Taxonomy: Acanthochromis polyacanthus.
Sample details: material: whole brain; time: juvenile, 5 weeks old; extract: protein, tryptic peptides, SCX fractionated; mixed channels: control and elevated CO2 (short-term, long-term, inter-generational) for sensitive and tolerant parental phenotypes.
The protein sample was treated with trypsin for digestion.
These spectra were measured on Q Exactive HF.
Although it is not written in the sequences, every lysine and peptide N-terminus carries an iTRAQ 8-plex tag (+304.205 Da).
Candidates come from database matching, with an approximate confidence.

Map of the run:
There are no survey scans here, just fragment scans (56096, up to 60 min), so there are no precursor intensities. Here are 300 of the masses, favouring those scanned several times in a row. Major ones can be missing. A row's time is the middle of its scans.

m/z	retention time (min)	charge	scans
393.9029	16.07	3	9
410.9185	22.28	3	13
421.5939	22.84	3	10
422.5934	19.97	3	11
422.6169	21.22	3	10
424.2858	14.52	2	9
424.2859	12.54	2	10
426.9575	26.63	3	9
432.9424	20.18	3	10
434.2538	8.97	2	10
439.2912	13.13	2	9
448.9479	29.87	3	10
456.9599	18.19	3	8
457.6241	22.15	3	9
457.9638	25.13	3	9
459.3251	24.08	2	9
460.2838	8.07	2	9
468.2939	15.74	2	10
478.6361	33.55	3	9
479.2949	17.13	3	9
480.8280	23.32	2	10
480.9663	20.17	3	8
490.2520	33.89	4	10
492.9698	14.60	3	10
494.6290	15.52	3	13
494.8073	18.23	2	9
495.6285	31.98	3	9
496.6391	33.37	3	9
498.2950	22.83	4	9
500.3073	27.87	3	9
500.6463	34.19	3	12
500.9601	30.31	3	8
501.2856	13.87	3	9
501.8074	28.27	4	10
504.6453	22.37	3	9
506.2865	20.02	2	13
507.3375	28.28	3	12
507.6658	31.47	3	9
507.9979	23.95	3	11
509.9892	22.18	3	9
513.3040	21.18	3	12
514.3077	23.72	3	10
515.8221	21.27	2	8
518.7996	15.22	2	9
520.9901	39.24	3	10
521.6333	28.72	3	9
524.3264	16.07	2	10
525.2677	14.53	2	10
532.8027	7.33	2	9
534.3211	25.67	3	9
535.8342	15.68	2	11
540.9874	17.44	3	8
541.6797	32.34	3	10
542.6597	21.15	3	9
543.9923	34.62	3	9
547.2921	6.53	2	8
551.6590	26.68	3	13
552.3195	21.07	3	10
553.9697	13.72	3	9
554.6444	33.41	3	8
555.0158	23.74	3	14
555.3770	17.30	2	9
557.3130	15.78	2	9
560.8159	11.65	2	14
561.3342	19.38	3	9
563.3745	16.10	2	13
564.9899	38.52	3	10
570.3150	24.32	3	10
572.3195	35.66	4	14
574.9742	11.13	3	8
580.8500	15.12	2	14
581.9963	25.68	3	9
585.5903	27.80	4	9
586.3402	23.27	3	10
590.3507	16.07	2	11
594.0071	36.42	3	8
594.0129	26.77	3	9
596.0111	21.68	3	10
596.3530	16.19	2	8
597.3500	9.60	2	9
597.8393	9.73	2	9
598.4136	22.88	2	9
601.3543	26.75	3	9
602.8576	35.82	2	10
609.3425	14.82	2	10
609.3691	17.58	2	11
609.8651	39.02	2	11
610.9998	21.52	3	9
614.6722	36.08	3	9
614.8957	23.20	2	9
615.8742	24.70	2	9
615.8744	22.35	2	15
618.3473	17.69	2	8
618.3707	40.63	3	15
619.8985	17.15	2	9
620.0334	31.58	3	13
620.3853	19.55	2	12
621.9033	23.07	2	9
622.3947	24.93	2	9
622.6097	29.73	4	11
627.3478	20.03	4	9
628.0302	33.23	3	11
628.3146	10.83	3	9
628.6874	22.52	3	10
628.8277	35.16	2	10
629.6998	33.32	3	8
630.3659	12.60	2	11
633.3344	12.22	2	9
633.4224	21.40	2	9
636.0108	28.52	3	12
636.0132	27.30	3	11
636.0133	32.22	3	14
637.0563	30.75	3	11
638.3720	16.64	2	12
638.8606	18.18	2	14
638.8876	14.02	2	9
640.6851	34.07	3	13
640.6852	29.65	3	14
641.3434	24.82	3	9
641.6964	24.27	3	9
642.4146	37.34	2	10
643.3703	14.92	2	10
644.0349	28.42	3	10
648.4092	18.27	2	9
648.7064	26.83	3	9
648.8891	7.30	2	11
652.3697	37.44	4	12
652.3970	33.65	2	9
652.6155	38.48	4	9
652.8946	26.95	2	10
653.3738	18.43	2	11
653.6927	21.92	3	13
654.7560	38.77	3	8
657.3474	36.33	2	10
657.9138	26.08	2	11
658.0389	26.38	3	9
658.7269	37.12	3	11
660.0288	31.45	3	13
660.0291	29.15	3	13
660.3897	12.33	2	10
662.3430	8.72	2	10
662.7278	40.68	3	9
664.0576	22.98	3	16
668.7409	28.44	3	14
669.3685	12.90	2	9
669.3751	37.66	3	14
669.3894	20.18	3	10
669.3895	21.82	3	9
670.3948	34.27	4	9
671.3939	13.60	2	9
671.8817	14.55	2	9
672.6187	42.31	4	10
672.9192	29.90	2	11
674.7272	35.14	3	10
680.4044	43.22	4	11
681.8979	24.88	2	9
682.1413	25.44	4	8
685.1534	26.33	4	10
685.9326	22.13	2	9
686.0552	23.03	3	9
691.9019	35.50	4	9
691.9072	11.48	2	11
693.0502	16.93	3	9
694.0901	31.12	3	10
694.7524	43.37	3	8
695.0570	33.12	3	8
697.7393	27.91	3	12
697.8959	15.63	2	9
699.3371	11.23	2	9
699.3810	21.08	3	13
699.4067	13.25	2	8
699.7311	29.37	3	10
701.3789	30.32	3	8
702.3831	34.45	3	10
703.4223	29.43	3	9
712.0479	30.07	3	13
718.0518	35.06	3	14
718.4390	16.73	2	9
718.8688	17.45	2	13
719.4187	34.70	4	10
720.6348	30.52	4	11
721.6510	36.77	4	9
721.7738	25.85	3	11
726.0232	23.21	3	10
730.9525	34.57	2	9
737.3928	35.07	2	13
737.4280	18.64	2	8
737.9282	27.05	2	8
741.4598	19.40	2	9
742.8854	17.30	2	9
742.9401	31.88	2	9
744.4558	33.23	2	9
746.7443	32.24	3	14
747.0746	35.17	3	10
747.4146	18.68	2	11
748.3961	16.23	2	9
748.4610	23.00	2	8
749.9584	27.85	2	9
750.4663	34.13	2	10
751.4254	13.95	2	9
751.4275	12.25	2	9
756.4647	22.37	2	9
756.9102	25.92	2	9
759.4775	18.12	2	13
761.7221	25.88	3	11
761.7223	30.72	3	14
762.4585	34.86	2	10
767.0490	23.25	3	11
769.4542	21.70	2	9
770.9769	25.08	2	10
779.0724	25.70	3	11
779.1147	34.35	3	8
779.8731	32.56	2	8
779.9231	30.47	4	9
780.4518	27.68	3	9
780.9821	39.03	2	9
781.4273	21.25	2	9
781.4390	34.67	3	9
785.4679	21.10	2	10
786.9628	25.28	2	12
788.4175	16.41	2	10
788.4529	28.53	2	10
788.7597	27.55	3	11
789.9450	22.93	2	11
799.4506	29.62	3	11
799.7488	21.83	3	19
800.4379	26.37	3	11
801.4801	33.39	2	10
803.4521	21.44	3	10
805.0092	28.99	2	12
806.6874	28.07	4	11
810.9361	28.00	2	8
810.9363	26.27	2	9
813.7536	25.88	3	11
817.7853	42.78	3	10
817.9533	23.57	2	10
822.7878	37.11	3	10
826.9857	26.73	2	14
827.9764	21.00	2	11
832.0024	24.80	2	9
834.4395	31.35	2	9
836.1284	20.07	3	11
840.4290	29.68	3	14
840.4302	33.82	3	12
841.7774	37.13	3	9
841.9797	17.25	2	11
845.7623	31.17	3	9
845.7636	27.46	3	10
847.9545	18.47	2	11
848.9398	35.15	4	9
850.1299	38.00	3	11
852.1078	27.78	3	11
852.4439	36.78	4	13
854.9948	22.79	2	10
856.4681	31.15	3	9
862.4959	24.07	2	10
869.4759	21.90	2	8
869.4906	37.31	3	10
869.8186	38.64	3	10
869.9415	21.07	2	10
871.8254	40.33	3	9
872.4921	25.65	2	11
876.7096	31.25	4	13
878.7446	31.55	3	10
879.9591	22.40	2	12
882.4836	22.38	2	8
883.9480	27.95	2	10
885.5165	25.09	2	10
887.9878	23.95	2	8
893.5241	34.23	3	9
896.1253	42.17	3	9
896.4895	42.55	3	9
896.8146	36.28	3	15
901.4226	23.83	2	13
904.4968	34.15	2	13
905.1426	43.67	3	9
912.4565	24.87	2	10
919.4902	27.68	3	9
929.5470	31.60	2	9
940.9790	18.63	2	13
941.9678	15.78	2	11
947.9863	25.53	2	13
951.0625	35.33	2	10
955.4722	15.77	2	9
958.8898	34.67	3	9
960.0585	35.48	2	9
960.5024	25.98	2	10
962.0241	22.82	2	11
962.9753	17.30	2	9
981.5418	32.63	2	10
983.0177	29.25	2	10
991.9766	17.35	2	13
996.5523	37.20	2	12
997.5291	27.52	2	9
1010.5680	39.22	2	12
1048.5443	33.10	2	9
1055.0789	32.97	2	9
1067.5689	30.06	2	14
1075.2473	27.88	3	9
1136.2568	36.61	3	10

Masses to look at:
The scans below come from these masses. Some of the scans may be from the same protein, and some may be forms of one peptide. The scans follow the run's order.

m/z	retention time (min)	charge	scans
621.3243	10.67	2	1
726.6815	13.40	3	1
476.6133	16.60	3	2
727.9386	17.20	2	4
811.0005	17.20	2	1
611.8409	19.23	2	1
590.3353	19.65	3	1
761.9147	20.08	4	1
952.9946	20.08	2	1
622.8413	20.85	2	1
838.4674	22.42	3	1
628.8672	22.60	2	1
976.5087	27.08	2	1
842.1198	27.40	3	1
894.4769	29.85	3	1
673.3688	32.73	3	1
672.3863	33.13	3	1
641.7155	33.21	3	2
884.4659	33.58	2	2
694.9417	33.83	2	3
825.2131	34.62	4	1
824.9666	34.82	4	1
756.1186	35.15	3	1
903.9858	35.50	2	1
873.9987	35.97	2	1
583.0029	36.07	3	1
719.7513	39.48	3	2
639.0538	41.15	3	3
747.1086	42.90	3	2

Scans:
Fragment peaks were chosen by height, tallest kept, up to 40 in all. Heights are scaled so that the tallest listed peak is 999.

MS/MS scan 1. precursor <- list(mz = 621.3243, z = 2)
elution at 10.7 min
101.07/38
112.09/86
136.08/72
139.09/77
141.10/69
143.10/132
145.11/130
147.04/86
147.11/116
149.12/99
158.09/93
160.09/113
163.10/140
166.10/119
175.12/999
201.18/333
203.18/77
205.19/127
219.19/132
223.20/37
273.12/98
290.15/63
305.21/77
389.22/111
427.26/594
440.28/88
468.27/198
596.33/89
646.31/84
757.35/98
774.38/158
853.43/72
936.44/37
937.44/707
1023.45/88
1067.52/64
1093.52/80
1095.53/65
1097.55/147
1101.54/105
Plausible peptides: {"YQQEVDR": 0.99}
Identified fragments:
- 175.12: y(1)
- 468.27: b(1)
- 774.38: y(6)
- 389.22: y(3)
- 757.35: y(6)-NH3
- 273.12: y(2)-NH3
- 158.09: y(1)-NH3
- 596.33: b(2)
- 440.28: a(1)
- 112.09: imm. R-NH3
- 646.31: y(5)
- 305.21: tag ion
- 136.08: imm. Y
- 853.43: b(4)
- 1067.52: b(6)
- 290.15: y(2)
- 101.07: imm. Q

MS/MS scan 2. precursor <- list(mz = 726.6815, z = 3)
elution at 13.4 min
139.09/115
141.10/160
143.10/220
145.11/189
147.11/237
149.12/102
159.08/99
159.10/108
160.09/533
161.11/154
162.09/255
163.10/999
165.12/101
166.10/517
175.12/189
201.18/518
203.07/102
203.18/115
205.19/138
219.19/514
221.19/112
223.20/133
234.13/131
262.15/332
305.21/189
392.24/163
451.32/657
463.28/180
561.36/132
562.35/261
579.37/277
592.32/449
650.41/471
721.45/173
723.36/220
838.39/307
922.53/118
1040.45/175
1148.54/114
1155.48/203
Plausible peptides: {"SAEMDSDDTGGSAAQK": 0.99}
Identified fragments:
- 451.32: y(1)
- 650.41: y(3)
- 592.32: b(3)
- 838.39: b(5)
- 579.37: y(2)
- 562.35: y(2)-NH3
- 723.36: b(4)
- 1155.48: b(8)
- 305.21: tag ion
- 463.28: b(2)
- 1040.45: b(7)
- 721.45: y(4)
- 392.24: b(1)
- 561.36: y(2)-H2O
- 922.53: y(7)

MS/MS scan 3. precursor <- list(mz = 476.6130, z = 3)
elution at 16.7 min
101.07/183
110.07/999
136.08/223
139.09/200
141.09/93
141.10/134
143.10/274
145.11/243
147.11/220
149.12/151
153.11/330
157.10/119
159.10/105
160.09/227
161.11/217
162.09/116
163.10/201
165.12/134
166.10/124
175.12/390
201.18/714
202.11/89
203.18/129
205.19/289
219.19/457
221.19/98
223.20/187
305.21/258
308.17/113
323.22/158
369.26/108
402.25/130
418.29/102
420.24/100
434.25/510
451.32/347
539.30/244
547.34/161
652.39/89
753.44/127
Plausible peptides: {"ELQTLHNLR": 0.99}
Identified fragments:
- 110.07: imm. H
- 434.25: b(1)
- 175.12: y(1)
- 539.30: y(4)
- 101.07: imm. Q
- 547.34: b(2)
- 402.25: y(3)
- 753.44: y(6)
- 652.39: y(5)

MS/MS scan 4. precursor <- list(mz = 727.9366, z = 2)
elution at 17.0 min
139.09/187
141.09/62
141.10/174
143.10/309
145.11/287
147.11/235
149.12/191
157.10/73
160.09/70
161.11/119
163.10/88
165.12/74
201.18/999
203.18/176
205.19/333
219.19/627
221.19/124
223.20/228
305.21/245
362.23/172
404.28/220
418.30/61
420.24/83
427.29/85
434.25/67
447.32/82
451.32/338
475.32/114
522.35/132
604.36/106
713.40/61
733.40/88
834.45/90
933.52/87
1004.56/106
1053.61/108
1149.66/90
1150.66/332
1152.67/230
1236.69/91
Plausible peptides: {"GLEETVAK": 0.99}
Identified fragments:
- 451.32: y(1)
- 305.21: tag ion
- 362.23: b(1)
- 522.35: y(2)
- 475.32: b(2)
- 1004.56: b(7)
- 604.36: b(3)
- 834.45: b(5)
- 733.40: b(4)
- 933.52: b(6)
- 447.32: a(2)

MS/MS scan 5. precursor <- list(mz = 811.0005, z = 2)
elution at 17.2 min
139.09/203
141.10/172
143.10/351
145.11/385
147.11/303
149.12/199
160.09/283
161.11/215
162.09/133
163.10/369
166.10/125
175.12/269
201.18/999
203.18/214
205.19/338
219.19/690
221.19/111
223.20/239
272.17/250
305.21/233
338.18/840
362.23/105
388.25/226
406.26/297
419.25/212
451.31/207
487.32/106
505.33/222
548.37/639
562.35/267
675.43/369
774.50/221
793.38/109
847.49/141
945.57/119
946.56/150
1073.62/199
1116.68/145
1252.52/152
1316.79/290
Plausible peptides: {"TVGIVGNQPK": 0.99}
Identified fragments:
- 548.37: y(2)
- 675.43: b(4)
- 406.26: b(1)
- 562.35: b(3)
- 305.21: tag ion
- 505.33: b(2)
- 774.50: b(5)
- 451.31: y(1)
- 1073.62: b(8)
- 946.56: y(6)
- 1116.68: y(8)
- 847.49: y(5)
- 945.57: b(7)
- 487.32: b(2)-H2O

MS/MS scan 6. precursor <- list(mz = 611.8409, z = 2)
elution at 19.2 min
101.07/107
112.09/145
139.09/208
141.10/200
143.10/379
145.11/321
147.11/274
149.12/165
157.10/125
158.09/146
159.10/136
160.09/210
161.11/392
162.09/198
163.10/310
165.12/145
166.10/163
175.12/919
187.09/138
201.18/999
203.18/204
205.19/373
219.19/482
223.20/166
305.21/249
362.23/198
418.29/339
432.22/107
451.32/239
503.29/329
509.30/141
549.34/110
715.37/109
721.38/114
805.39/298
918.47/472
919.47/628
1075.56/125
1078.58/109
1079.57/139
Plausible peptides: {"IMLEQER": 0.95}
Identified fragments:
- 175.12: y(1)
- 418.29: b(1)
- 805.39: y(6)
- 305.21: tag ion
- 158.09: y(1)-NH3
- 112.09: imm. R-NH3
- 549.34: b(2)
- 101.07: imm. Q
- 432.22: y(3)

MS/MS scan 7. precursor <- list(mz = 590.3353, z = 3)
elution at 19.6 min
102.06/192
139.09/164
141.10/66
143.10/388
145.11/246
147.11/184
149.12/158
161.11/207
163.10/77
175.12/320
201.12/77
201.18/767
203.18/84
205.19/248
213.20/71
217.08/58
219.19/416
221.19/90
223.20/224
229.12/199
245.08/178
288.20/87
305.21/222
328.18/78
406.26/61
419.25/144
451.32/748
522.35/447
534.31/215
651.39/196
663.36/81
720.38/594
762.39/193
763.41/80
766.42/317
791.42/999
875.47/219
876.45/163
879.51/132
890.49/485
Plausible peptides: {"TGAEGAVLDEAK": 0.99}
Identified fragments:
- 791.42: b(6)
- 451.32: y(1)
- 720.38: b(5)
- 890.49: b(7)
- 522.35: y(2)
- 766.42: y(4)
- 305.21: tag ion
- 534.31: b(3)
- 229.12: internal-LD
- 651.39: y(3)
- 102.06: imm. E
- 245.08: internal-DE
- 879.51: y(5)
- 663.36: b(4)
- 328.18: internal-VLD
- 201.12: internal-LD-CO
- 406.26: b(1)
- 217.08: internal-DE-CO

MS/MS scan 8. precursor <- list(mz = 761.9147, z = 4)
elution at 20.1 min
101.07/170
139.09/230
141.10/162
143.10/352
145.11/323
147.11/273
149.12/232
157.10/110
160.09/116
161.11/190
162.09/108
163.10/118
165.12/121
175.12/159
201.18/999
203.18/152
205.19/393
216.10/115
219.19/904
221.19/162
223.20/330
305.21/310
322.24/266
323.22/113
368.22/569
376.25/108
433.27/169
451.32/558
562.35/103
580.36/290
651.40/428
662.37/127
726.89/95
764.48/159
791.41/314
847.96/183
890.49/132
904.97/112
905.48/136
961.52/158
Plausible peptides: {"QLDDKDEEINQQSQLAEK selected as M+1": 0.95}
Identified fragments:
- 451.32: y(1)
- 651.40: y(3)
- 791.41: b(8)(2+)
- 305.21: tag ion
- 580.36: y(2)
- 847.96: b(9)(2+)
- 101.07: imm. Q
- 433.27: b(1)
- 764.48: y(4)
- 905.48: b(10)(2+) M+1
- 662.37: b(6)(2+)
- 904.97: b(10)(2+)
- 562.35: y(2)-H2O
- 726.89: b(7)(2+)

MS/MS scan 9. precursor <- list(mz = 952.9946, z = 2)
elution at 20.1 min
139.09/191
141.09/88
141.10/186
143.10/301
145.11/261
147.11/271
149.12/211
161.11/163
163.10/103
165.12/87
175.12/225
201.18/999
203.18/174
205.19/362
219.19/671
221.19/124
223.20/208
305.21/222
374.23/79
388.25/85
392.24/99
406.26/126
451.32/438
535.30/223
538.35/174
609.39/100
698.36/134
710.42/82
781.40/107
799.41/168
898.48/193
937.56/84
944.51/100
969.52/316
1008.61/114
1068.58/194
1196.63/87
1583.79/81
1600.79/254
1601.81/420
Plausible peptides: {"SGGGFYQNSQTVSIR": 0.60}
Identified fragments:
- 1600.79: b(13)-NH3
- 175.12: y(1)
- 305.21: tag ion
- 392.24: b(1)

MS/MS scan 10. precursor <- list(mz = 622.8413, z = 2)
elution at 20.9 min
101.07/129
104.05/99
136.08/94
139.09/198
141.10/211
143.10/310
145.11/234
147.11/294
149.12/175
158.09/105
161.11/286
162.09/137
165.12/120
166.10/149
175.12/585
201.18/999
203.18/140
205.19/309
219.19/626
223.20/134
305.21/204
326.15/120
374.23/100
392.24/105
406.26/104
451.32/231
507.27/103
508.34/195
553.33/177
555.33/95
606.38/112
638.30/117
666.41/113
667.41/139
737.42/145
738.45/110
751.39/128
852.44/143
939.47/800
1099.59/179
Plausible peptides: {"STLMFGQR selected as M+1": 0.99}
Identified fragments:
- 175.12: y(1)
- 305.21: tag ion
- 737.42: b(4)
- 852.44: y(7)
- 101.07: imm. Q
- 751.39: y(6)
- 638.30: y(5)
- 606.38: b(3)
- 392.24: b(1)
- 158.09: y(1)-NH3
- 507.27: y(4)
- 104.05: imm. M

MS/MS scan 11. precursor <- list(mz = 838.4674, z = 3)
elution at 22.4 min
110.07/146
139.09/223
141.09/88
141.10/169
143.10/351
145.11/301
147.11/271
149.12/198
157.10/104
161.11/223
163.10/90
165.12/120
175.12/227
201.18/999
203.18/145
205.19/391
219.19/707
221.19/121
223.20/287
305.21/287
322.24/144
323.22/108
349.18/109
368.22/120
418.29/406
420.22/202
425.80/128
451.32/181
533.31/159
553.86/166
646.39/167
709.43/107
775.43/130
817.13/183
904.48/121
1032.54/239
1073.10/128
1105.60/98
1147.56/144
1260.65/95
Plausible peptides: {"LKQQM(ox)LDQEELLASSR": 0.99}
Identified fragments:
- 418.29: b(1)
- 1032.54: y(9)
- 175.12: y(1)
- 420.22: y(4)
- 817.13: prec-CH4SO(3+)
- 646.39: y(6)
- 553.86: b(4)(2+)
- 533.31: y(5)
- 1147.56: y(10)
- 775.43: y(7)
- 425.80: b(2)(2+)
- 904.48: y(8)
- 349.18: y(3)
- 1260.65: y(11)

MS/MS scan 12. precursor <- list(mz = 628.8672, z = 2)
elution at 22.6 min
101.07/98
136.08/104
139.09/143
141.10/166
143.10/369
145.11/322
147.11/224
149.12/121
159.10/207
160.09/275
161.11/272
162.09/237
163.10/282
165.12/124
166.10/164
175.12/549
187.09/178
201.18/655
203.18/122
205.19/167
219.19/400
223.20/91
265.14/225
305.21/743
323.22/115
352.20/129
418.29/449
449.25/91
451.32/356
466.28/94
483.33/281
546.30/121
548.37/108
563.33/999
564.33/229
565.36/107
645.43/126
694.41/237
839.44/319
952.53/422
Plausible peptides: {"IFEPPPPR": 0.99}
Identified fragments:
- 563.33: y(5)
- 305.21: tag ion
- 175.12: y(1)
- 418.29: b(1)
- 839.44: y(7)
- 694.41: b(3)
- 352.20: y(3)-NH3
- 546.30: y(5)-NH3
- 565.36: b(2)
- 466.28: y(4)
- 449.25: y(4)-NH3

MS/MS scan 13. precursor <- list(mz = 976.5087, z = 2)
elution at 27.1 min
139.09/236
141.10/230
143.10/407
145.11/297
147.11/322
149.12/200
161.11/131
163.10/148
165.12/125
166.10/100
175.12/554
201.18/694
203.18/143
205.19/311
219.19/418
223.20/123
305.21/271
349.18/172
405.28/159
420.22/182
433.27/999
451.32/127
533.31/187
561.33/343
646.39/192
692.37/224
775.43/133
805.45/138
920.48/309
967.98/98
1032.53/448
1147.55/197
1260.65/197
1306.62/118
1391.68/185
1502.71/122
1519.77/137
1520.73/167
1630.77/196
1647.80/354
Relative to scan 11, the neutral mass is about 561.38 Da lighter. Recurring here: scan 11's y(3), y(4), y(5), y(6), y(7), y(9), y(10) and y(11).
Plausible peptides: {"QQMLDQEELLASSR": 0.99}
Identified fragments:
- 433.27: b(1)
- 175.12: y(1)
- 1032.53: y(9)
- 561.33: b(2)
- 920.48: b(5)
- 305.21: tag ion
- 692.37: b(3)
- 1147.55: y(10)
- 1260.65: y(11)
- 646.39: y(6)
- 533.31: y(5)
- 1391.68: y(12)
- 420.22: y(4)
- 349.18: y(3)
- 405.28: a(1)
- 805.45: b(4)
- 1519.77: y(13)
- 775.43: y(7)
- 1502.71: y(13)-NH3
- 1306.62: b(8)
- 967.98: prec-NH3(2+)

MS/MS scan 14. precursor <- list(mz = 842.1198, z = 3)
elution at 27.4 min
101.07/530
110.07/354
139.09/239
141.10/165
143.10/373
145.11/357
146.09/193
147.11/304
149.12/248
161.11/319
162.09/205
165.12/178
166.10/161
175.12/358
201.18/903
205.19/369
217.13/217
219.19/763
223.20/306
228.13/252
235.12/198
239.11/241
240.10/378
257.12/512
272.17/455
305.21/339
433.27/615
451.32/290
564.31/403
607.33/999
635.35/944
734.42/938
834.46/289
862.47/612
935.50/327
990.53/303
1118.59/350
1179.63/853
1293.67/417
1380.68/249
Plausible peptides: {"QMAVQQQINPFTNLPHTPR": 0.99}
Identified fragments:
- 607.33: y(5)
- 635.35: b(3)
- 734.42: b(4)
- 1179.63: y(10)
- 433.27: b(1)
- 862.47: b(5)
- 101.07: imm. Q
- 257.12: internal-QQ
- 272.17: y(2)
- 1293.67: y(11)
- 564.31: b(2)
- 175.12: y(1)
- 110.07: imm. H
- 1118.59: b(7)
- 305.21: tag ion
- 935.50: y(8)
- 990.53: b(6)
- 834.46: y(7)
- 228.13: internal-VQ
- 239.11: internal-HT
- 235.12: internal-PH

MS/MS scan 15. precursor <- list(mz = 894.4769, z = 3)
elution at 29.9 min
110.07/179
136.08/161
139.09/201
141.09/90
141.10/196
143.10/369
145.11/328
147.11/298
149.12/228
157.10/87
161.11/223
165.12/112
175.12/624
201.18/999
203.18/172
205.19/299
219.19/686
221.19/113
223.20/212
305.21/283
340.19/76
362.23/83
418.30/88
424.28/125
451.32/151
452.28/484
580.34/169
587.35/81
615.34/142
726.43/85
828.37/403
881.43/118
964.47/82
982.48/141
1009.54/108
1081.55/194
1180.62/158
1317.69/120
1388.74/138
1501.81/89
Plausible peptides: {"FQGEDTVVIAGKPYMFDR": 0.99}
Identified fragments:
- 175.12: y(1)
- 452.28: b(1)
- 828.37: y(6)
- 305.21: tag ion
- 1081.55: b(7)
- 580.34: b(2)
- 136.08: imm. Y
- 1180.62: b(8)
- 982.48: b(6)
- 1388.74: y(9)
- 424.28: a(1)
- 1317.69: y(8)
- 881.43: b(5)
- 1501.81: y(10)
- 964.47: b(6)-H2O

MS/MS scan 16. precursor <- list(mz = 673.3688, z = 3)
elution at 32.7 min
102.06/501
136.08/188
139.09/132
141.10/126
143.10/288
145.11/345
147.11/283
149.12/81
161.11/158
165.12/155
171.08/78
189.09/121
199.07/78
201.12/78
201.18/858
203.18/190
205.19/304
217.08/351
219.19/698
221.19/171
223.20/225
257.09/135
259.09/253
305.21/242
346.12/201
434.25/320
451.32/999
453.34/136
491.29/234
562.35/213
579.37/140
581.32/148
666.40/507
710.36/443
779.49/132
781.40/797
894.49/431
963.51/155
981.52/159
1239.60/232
Plausible peptides: {"EFEAISEELSQK": 0.99}
Identified fragments:
- 451.32: y(1)
- 781.40: b(4)
- 666.40: y(3)
- 102.06: imm. E
- 710.36: b(3)
- 894.49: b(5)
- 217.08: internal-SE
- 434.25: b(1)
- 259.09: internal-EE
- 305.21: tag ion
- 1239.60: b(8)
- 562.35: y(2)-NH3
- 346.12: internal-SEE
- 981.52: b(6)
- 963.51: b(6)-H2O
- 581.32: b(2)
- 579.37: y(2)
- 779.49: y(4)
- 189.09: internal-SE-CO
- 201.12: internal-IS
- 199.07: internal-SE-H2O

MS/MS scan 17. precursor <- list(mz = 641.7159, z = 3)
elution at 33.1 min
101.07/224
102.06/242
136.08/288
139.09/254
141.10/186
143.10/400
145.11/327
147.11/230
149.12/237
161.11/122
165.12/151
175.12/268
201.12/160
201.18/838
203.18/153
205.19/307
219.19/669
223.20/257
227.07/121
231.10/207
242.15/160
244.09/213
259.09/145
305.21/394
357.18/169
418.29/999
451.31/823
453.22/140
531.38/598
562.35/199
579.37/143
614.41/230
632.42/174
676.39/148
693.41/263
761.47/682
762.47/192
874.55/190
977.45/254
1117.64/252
Plausible peptides: {"LITELQDLNQK": 0.99}
Identified fragments:
- 418.29: b(1)
- 451.31: y(1)
- 761.47: b(4)
- 531.38: b(2)
- 305.21: tag ion
- 693.41: y(3)
- 1117.64: b(7)
- 102.06: imm. E
- 614.41: b(3)-H2O
- 101.07: imm. Q
- 562.35: y(2)-NH3
- 874.55: b(5)
- 632.42: b(3)
- 357.18: internal-LQD
- 676.39: y(3)-NH3
- 579.37: y(2)

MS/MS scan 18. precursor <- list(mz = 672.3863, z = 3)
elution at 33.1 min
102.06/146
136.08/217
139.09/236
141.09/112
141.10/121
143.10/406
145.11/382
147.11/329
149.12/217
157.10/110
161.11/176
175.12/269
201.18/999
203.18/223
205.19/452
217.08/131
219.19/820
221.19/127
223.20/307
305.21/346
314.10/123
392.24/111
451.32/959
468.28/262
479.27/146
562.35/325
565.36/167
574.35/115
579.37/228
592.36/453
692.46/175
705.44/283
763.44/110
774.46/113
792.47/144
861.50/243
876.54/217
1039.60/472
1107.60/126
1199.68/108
Plausible peptides: {"SSILSSLDSELQK": 0.99}
Identified fragments:
- 451.32: y(1)
- 592.36: b(3)
- 305.21: tag ion
- 562.35: y(2)-NH3
- 705.44: b(4)
- 861.50: b(6)-H2O
- 579.37: y(2)
- 692.46: y(3)
- 102.06: imm. E
- 479.27: b(2)
- 792.47: b(5)
- 1107.60: b(8)
- 574.35: b(3)-H2O
- 774.46: b(5)-H2O
- 392.24: b(1)

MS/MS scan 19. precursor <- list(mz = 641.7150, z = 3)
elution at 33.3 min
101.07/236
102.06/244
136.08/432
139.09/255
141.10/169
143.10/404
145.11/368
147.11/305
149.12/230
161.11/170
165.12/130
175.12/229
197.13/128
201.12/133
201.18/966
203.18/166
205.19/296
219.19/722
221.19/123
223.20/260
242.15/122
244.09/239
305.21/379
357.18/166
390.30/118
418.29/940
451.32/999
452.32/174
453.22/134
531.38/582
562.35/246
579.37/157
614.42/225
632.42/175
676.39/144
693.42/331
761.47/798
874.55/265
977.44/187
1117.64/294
The same precursor as scan 17 and at about the same time. Recurring here: scan 17's b(2), b(3), b(4), b(5), b(7), y(1), y(2) and y(3).
Plausible peptides: {"LITELQDLNQK": 0.99}
Identified fragments:
- 451.32: y(1)
- 418.29: b(1)
- 761.47: b(4)
- 531.38: b(2)
- 305.21: tag ion
- 693.42: y(3)
- 1117.64: b(7)
- 874.55: b(5)
- 562.35: y(2)-NH3
- 102.06: imm. E
- 244.09: internal-QD
- 101.07: imm. Q
- 614.42: b(3)-H2O
- 632.42: b(3)
- 357.18: internal-LQD
- 579.37: y(2)
- 676.39: y(3)-NH3
- 242.15: internal-LQ
- 390.30: a(1)

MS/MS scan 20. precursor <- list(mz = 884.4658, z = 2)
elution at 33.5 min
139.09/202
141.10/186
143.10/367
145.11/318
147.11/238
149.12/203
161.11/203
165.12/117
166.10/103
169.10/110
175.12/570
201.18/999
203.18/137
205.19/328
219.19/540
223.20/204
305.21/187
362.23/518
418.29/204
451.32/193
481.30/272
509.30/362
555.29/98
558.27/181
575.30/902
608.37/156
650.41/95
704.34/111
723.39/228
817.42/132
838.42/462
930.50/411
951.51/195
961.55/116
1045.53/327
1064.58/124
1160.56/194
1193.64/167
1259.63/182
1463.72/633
Plausible peptides: {"GFVDDIIEPAMTR": 0.99}
Identified fragments:
- 575.30: y(5)
- 175.12: y(1)
- 362.23: b(1)
- 838.42: b(5)
- 930.50: y(8)
- 509.30: b(2)
- 1045.53: y(9)
- 481.30: a(2)
- 723.39: b(4)
- 951.51: b(6)
- 1160.56: y(10)
- 305.21: tag ion
- 141.10: internal-PA-CO
- 1259.63: y(11)
- 558.27: y(5)-NH3
- 1193.64: b(8)
- 608.37: b(3)
- 817.42: y(7)
- 1064.58: b(7)
- 704.34: y(6)
- 169.10: internal-PA

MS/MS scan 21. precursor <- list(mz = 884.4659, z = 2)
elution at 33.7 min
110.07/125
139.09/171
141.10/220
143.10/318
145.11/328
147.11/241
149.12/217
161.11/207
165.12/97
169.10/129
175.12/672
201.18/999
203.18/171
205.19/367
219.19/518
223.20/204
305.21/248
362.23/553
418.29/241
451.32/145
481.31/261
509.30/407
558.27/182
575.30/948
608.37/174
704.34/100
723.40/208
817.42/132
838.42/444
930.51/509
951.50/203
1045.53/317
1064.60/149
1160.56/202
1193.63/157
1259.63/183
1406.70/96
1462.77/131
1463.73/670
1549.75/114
Same precursor as scan 20 and at about the same time. Recurring here: that scan's y(1), y(5), y(6), y(7), y(8), y(9), y(10) and y(11).
Plausible peptides: {"GFVDDIIEPAMTR": 0.99}
Identified fragments:
- 575.30: y(5)
- 175.12: y(1)
- 362.23: b(1)
- 930.51: y(8)
- 838.42: b(5)
- 509.30: b(2)
- 1045.53: y(9)
- 481.31: a(2)
- 305.21: tag ion
- 141.10: internal-PA-CO
- 723.40: b(4)
- 951.50: b(6)
- 1160.56: y(10)
- 1259.63: y(11)
- 558.27: y(5)-NH3
- 608.37: b(3)
- 1193.63: b(8)
- 1064.60: b(7)
- 817.42: y(7)
- 169.10: internal-PA
- 704.34: y(6)
- 1406.70: y(12)

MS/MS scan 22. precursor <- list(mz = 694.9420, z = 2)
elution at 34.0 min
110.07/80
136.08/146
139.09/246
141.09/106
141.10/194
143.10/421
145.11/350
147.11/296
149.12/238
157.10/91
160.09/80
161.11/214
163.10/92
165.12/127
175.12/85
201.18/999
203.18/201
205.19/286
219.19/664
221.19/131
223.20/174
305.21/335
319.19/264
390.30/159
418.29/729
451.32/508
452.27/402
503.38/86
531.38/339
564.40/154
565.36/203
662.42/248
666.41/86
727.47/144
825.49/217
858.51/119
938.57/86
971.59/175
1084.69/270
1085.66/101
Plausible peptides: no peptide assigned

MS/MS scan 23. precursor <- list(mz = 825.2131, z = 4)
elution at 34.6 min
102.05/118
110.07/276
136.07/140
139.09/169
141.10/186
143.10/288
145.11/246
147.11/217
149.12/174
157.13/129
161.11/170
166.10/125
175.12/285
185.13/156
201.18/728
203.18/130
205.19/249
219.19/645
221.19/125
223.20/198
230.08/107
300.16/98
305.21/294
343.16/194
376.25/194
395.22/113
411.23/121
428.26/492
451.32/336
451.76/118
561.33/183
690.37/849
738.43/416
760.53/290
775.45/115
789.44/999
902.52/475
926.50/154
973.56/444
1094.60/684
Plausible peptides: {"ANAEVLALDNILNDKPASTPNVPGVR selected as M+1": 0.40, "ANAEVLALDNILN(deam)DKPASTPNVPGVR": 0.25, "ANAEVLALDN(deam)ILNDKPASTPNVPGVR": 0.25}
Deamidation and a 13C precursor both add about 1 Da.
Identified fragments (best match):
- 789.44: b(5)
- 690.37: b(4)
- 1094.60: y(11)
- 428.26: y(4)
- 902.52: b(6)
- 973.56: b(7)
- 738.43: y(7)
- 175.12: y(1)
- 343.16: internal-LDN
- 376.25: b(1)
- 561.33: b(3)
- 185.13: internal-LA
- 926.50: y(9)
- 157.13: internal-LA-CO
- 411.23: y(4)-NH3
- 102.05: imm. E
- 230.08: internal-DN
- 300.16: internal-AEV

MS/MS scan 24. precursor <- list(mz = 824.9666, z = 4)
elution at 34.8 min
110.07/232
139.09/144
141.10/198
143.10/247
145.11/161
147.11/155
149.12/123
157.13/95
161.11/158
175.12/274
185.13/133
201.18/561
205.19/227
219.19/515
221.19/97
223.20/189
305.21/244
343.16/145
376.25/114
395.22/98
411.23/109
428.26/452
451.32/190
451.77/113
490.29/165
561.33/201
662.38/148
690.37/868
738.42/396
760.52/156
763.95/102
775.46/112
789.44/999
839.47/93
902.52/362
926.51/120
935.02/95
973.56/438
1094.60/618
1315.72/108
Plausible peptides: {"ANAEVLALDNILNDKPASTPNVPGVR": 0.99}
Identified fragments:
- 789.44: b(5)
- 690.37: b(4)
- 1094.60: y(11)
- 428.26: y(4)
- 973.56: b(7)
- 738.42: y(7)
- 902.52: b(6)
- 175.12: y(1)
- 305.21: tag ion
- 561.33: b(3)
- 490.29: b(2)
- 662.38: a(4)
- 343.16: internal-LDN
- 185.13: internal-LA
- 926.51: y(9)
- 376.25: b(1)
- 775.46: internal-LNDK
- 411.23: y(4)-NH3
- 1315.72: b(10)
- 763.95: y(12)(2+)
- 157.13: internal-LA-CO
- 935.02: y(15)(2+)
- 839.47: y(8)

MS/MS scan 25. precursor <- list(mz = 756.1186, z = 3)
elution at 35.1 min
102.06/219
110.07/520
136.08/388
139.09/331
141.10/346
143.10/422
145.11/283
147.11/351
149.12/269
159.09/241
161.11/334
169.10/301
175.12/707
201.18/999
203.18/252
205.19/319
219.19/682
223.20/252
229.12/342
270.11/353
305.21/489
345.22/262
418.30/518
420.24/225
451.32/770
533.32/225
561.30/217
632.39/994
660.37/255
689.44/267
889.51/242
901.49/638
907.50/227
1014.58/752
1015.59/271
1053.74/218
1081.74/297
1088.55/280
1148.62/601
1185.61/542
Plausible peptides: {"ILRPALLPGEELVSEGLR": 0.90}
Identified fragments:
- 175.12: y(1)
- 1185.61: y(11)
- 418.30: b(1)
- 1081.74: b(7)
- 1088.55: y(10)
- 345.22: y(3)
- 660.37: y(6)
- 102.06: imm. E
- 561.30: y(5)

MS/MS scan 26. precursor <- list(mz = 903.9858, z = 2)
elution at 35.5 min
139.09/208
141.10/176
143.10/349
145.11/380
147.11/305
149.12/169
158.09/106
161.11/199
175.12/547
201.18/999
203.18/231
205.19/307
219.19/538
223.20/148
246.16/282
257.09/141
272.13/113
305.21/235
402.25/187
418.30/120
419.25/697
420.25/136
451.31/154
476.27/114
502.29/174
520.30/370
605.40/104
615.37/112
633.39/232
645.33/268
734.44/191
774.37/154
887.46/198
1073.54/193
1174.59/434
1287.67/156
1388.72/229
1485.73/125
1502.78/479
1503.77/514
Plausible peptides: {"NTITWLENELNR": 0.99}
Identified fragments:
- 419.25: b(1)
- 175.12: y(1)
- 1174.59: y(9)
- 520.30: b(2)
- 645.33: y(5)
- 305.21: tag ion
- 633.39: b(3)
- 1388.72: y(11)
- 887.46: y(7)
- 1073.54: y(8)
- 734.44: b(4)
- 402.25: y(3)
- 502.29: b(2)-H2O
- 1287.67: y(10)
- 774.37: y(6)
- 272.13: y(2)-NH3
- 615.37: b(3)-H2O
- 158.09: y(1)-NH3
- 605.40: a(3)

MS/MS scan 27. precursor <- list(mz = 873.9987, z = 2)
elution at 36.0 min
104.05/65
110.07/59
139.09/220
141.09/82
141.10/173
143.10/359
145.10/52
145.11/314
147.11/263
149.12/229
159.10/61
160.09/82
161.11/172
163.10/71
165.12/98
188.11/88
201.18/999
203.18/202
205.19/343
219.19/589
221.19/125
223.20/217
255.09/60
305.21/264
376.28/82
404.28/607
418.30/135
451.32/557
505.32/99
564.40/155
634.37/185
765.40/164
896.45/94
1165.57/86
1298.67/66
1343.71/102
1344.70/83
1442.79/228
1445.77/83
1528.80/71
Plausible peptides: {"VTEMMSSLLK": 0.99}
Identified fragments:
- 404.28: b(1)
- 451.32: y(1)
- 305.21: tag ion
- 634.37: b(3)
- 765.40: b(4)
- 564.40: y(2)
- 1343.71: y(9)
- 505.32: b(2)
- 896.45: b(5)
- 1165.57: b(8)-H2O
- 376.28: a(1)
- 104.05: imm. M

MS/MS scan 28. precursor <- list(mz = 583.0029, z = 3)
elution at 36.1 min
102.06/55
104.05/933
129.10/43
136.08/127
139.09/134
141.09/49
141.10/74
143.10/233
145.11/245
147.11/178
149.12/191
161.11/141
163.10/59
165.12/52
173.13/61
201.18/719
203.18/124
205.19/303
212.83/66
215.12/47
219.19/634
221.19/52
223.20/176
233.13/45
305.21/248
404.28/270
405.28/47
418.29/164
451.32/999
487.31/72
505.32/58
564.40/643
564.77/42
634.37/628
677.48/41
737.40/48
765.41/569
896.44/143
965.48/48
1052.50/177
Same neutral mass as scan 27, at another charge and at about the same time. Recurring here: scan 27's b(1), b(2), b(3), b(4), b(5), y(1) and y(2).
Plausible peptides: {"VTEMMSSLLK": 0.99}
Identified fragments:
- 451.32: y(1)
- 104.05: imm. M
- 564.40: y(2)
- 634.37: b(3)
- 765.41: b(4)
- 404.28: b(1)
- 305.21: tag ion
- 1052.50: b(7)-H2O
- 896.44: b(5)
- 487.31: b(2)-H2O
- 505.32: b(2)
- 102.06: imm. E
- 965.48: b(6)-H2O
- 677.48: y(3)

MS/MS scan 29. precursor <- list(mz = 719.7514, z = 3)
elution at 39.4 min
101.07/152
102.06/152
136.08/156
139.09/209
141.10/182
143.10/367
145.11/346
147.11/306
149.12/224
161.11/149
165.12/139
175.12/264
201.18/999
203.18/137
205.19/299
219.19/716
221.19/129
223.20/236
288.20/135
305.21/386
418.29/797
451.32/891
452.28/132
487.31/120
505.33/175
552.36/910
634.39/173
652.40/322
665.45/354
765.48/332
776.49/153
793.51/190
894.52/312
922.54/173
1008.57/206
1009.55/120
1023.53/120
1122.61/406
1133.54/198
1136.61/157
Plausible peptides: {"ISFLENNLEQLTK": 0.99}
Identified fragments:
- 552.36: y(2)
- 451.32: y(1)
- 418.29: b(1)
- 1122.61: b(7)
- 305.21: tag ion
- 665.45: y(3)
- 765.48: b(4)
- 652.40: b(3)
- 894.52: b(5)
- 1008.57: b(6)
- 793.51: y(4)
- 505.33: b(2)
- 922.54: y(5)
- 634.39: b(3)-H2O
- 776.49: y(4)-NH3
- 102.06: imm. E
- 101.07: imm. Q
- 487.31: b(2)-H2O

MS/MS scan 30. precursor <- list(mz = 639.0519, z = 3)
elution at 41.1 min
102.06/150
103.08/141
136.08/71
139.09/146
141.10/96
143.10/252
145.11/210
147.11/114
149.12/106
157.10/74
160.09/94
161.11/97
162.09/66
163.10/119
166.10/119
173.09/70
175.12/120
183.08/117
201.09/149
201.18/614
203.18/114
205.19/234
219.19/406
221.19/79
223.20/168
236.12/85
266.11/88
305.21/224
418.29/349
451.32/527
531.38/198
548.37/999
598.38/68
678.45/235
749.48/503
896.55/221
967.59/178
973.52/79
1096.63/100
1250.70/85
Plausible peptides: {"LLFAFAEATVPK": 0.99}
Identified fragments:
- 548.37: y(2)
- 451.32: y(1)
- 749.48: b(4)
- 418.29: b(1)
- 678.45: b(3)
- 305.21: tag ion
- 896.55: b(5)
- 531.38: b(2)
- 967.59: b(6)
- 102.06: imm. E
- 201.09: internal-AE
- 183.08: internal-AE-H2O
- 1096.63: b(7)
- 1250.70: b(9)-H2O
- 173.09: internal-AT

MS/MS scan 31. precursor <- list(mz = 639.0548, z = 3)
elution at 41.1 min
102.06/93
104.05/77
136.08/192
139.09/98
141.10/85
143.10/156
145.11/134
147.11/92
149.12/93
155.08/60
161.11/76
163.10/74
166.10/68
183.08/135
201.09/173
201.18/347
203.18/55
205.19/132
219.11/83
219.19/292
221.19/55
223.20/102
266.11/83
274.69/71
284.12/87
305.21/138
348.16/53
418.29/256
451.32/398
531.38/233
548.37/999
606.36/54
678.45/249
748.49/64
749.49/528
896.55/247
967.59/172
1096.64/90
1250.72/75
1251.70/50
The same precursor as scan 30 and at about the same time. Shared peaks include that scan's b(2), b(3), b(4), b(5), b(6), b(7), y(1) and y(2).
Plausible peptides: {"LLFAFAEATVPK": 0.99}
Identified fragments:
- 548.37: y(2)
- 749.49: b(4)
- 451.32: y(1)
- 418.29: b(1)
- 678.45: b(3)
- 896.55: b(5)
- 531.38: b(2)
- 201.09: internal-AE
- 967.59: b(6)
- 305.21: tag ion
- 183.08: internal-AE-H2O
- 102.06: imm. E
- 1096.64: b(7)
- 219.11: internal-FA
- 274.69: y(2)(2+)
- 748.49: y(4)
- 348.16: internal-FAE

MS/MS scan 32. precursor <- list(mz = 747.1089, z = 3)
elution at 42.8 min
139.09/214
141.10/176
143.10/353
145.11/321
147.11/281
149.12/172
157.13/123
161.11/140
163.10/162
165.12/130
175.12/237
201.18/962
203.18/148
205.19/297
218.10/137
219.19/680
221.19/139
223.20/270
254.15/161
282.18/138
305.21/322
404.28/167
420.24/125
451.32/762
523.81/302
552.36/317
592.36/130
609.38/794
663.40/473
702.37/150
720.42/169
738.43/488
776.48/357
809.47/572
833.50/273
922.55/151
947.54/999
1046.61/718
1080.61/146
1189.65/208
Plausible peptides: {"SLSALGNVISALAEGTK": 0.99}
Identified fragments:
- 947.54: b(7)
- 609.38: y(3)
- 451.32: y(1)
- 1046.61: b(8)
- 809.47: y(5)
- 738.43: y(4)
- 663.40: b(4)
- 776.48: b(5)
- 305.21: tag ion
- 552.36: y(2)
- 833.50: b(6)
- 720.42: y(4)-H2O
- 922.55: y(6)
- 1080.61: y(8)
- 592.36: b(3)

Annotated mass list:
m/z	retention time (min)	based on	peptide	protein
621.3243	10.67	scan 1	YQQEVDR	Kinesin-like protein (A0A3Q1GCI7)
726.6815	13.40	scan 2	SAEMDSDDTGGSAAQK	Kinesin-like protein (A0A3Q1GCI7)
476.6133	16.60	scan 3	ELQTLHNLR	Kinesin-like protein (A0A3Q1GCI7)
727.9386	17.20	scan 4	GLEETVAK	Kinesin-like protein (A0A3Q1GCI7)
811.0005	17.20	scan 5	TVGIVGNQPK	Propionyl-CoA carboxylase beta chain, mitochondrial (A0A3Q1ESS8)
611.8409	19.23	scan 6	IMLEQER	Kinesin-like protein (A0A3Q1GCI7)
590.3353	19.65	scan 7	TGAEGAVLDEAK	Kinesin-like protein (A0A3Q1GCI7)
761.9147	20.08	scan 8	QLDDKDEEINQQSQLAEK selected as M+1	Kinesin-like protein (A0A3Q1GCI7)
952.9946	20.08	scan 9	SGGGFYQNSQTVSIR (uncertain)	Kinesin-like protein (A0A3Q1GCI7), if the peptide is right
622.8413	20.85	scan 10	STLMFGQR selected as M+1	Kinesin-like protein (A0A3Q1GCI7)
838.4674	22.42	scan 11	LKQQM(ox)LDQEELLASSR	Kinesin-like protein (A0A3Q1GCI7)
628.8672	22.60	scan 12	IFEPPPPR	ATP-dependent RNA helicase DHX15 (A0A3Q1FPU2)
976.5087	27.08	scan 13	QQMLDQEELLASSR	Kinesin-like protein (A0A3Q1GCI7)
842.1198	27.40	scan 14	QMAVQQQINPFTNLPHTPR	ATP-dependent RNA helicase DHX15 (A0A3Q1FPU2)
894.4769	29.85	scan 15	FQGEDTVVIAGKPYMFDR	Kinesin-like protein (A0A3Q1GCI7)
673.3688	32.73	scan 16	EFEAISEELSQK	Kinesin-like protein (A0A3Q1GCI7)
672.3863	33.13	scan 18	SSILSSLDSELQK	Kinesin-like protein (A0A3Q1GCI7)
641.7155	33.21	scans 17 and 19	LITELQDLNQK	Kinesin-like protein (A0A3Q1GCI7)
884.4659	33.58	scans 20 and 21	GFVDDIIEPAMTR	Propionyl-CoA carboxylase beta chain, mitochondrial (A0A3Q1ESS8)
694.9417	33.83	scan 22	no label	-
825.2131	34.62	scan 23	ANAEVLALDNILNDKPASTPNVPGVR selected as M+1 (uncertain)	Kinesin-like protein (A0A3Q1GCI7)
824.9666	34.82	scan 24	ANAEVLALDNILNDKPASTPNVPGVR	Kinesin-like protein (A0A3Q1GCI7)
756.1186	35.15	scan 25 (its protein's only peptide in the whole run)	ILRPALLPGEELVSEGLR	SET binding factor 2 (A0A3Q1GEX3) (rests on one peptide)
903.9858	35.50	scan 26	NTITWLENELNR	Kinesin-like protein (A0A3Q1GCI7)
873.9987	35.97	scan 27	VTEMMSSLLK	Kinesin-like protein (A0A3Q1GCI7)
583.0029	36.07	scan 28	VTEMMSSLLK	Kinesin-like protein (A0A3Q1GCI7)
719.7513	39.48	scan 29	ISFLENNLEQLTK	Kinesin-like protein (A0A3Q1GCI7)
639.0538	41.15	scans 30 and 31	LLFAFAEATVPK	Propionyl-CoA carboxylase beta chain, mitochondrial (A0A3Q1ESS8)
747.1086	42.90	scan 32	SLSALGNVISALAEGTK	a variant or close relative of Kinesin-like protein (A0A3Q1GCI7)

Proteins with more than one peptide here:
- Scans 1, 2, 3, 4, 6, 7, 8, 10, 11, 13, 15, 16, 17, 18, 19, 23, 24, 26, 27, 28, 29 and 32: 19 peptides of Kinesin-like protein (A0A3Q1GCI7) or of its close relatives. Scan 9 may belong here too.
- Scans 5, 20, 21, 30 and 31: 3 peptides of Propionyl-CoA carboxylase beta chain, mitochondrial (A0A3Q1ESS8). These scans cover residues 371-380, 435-446 and 520-532 of its 559 residues.
- Scans 12 and 14: 2 peptides of ATP-dependent RNA helicase DHX15 (A0A3Q1FPU2). These scans cover residues 76-94 and 368-375 of its 763 residues.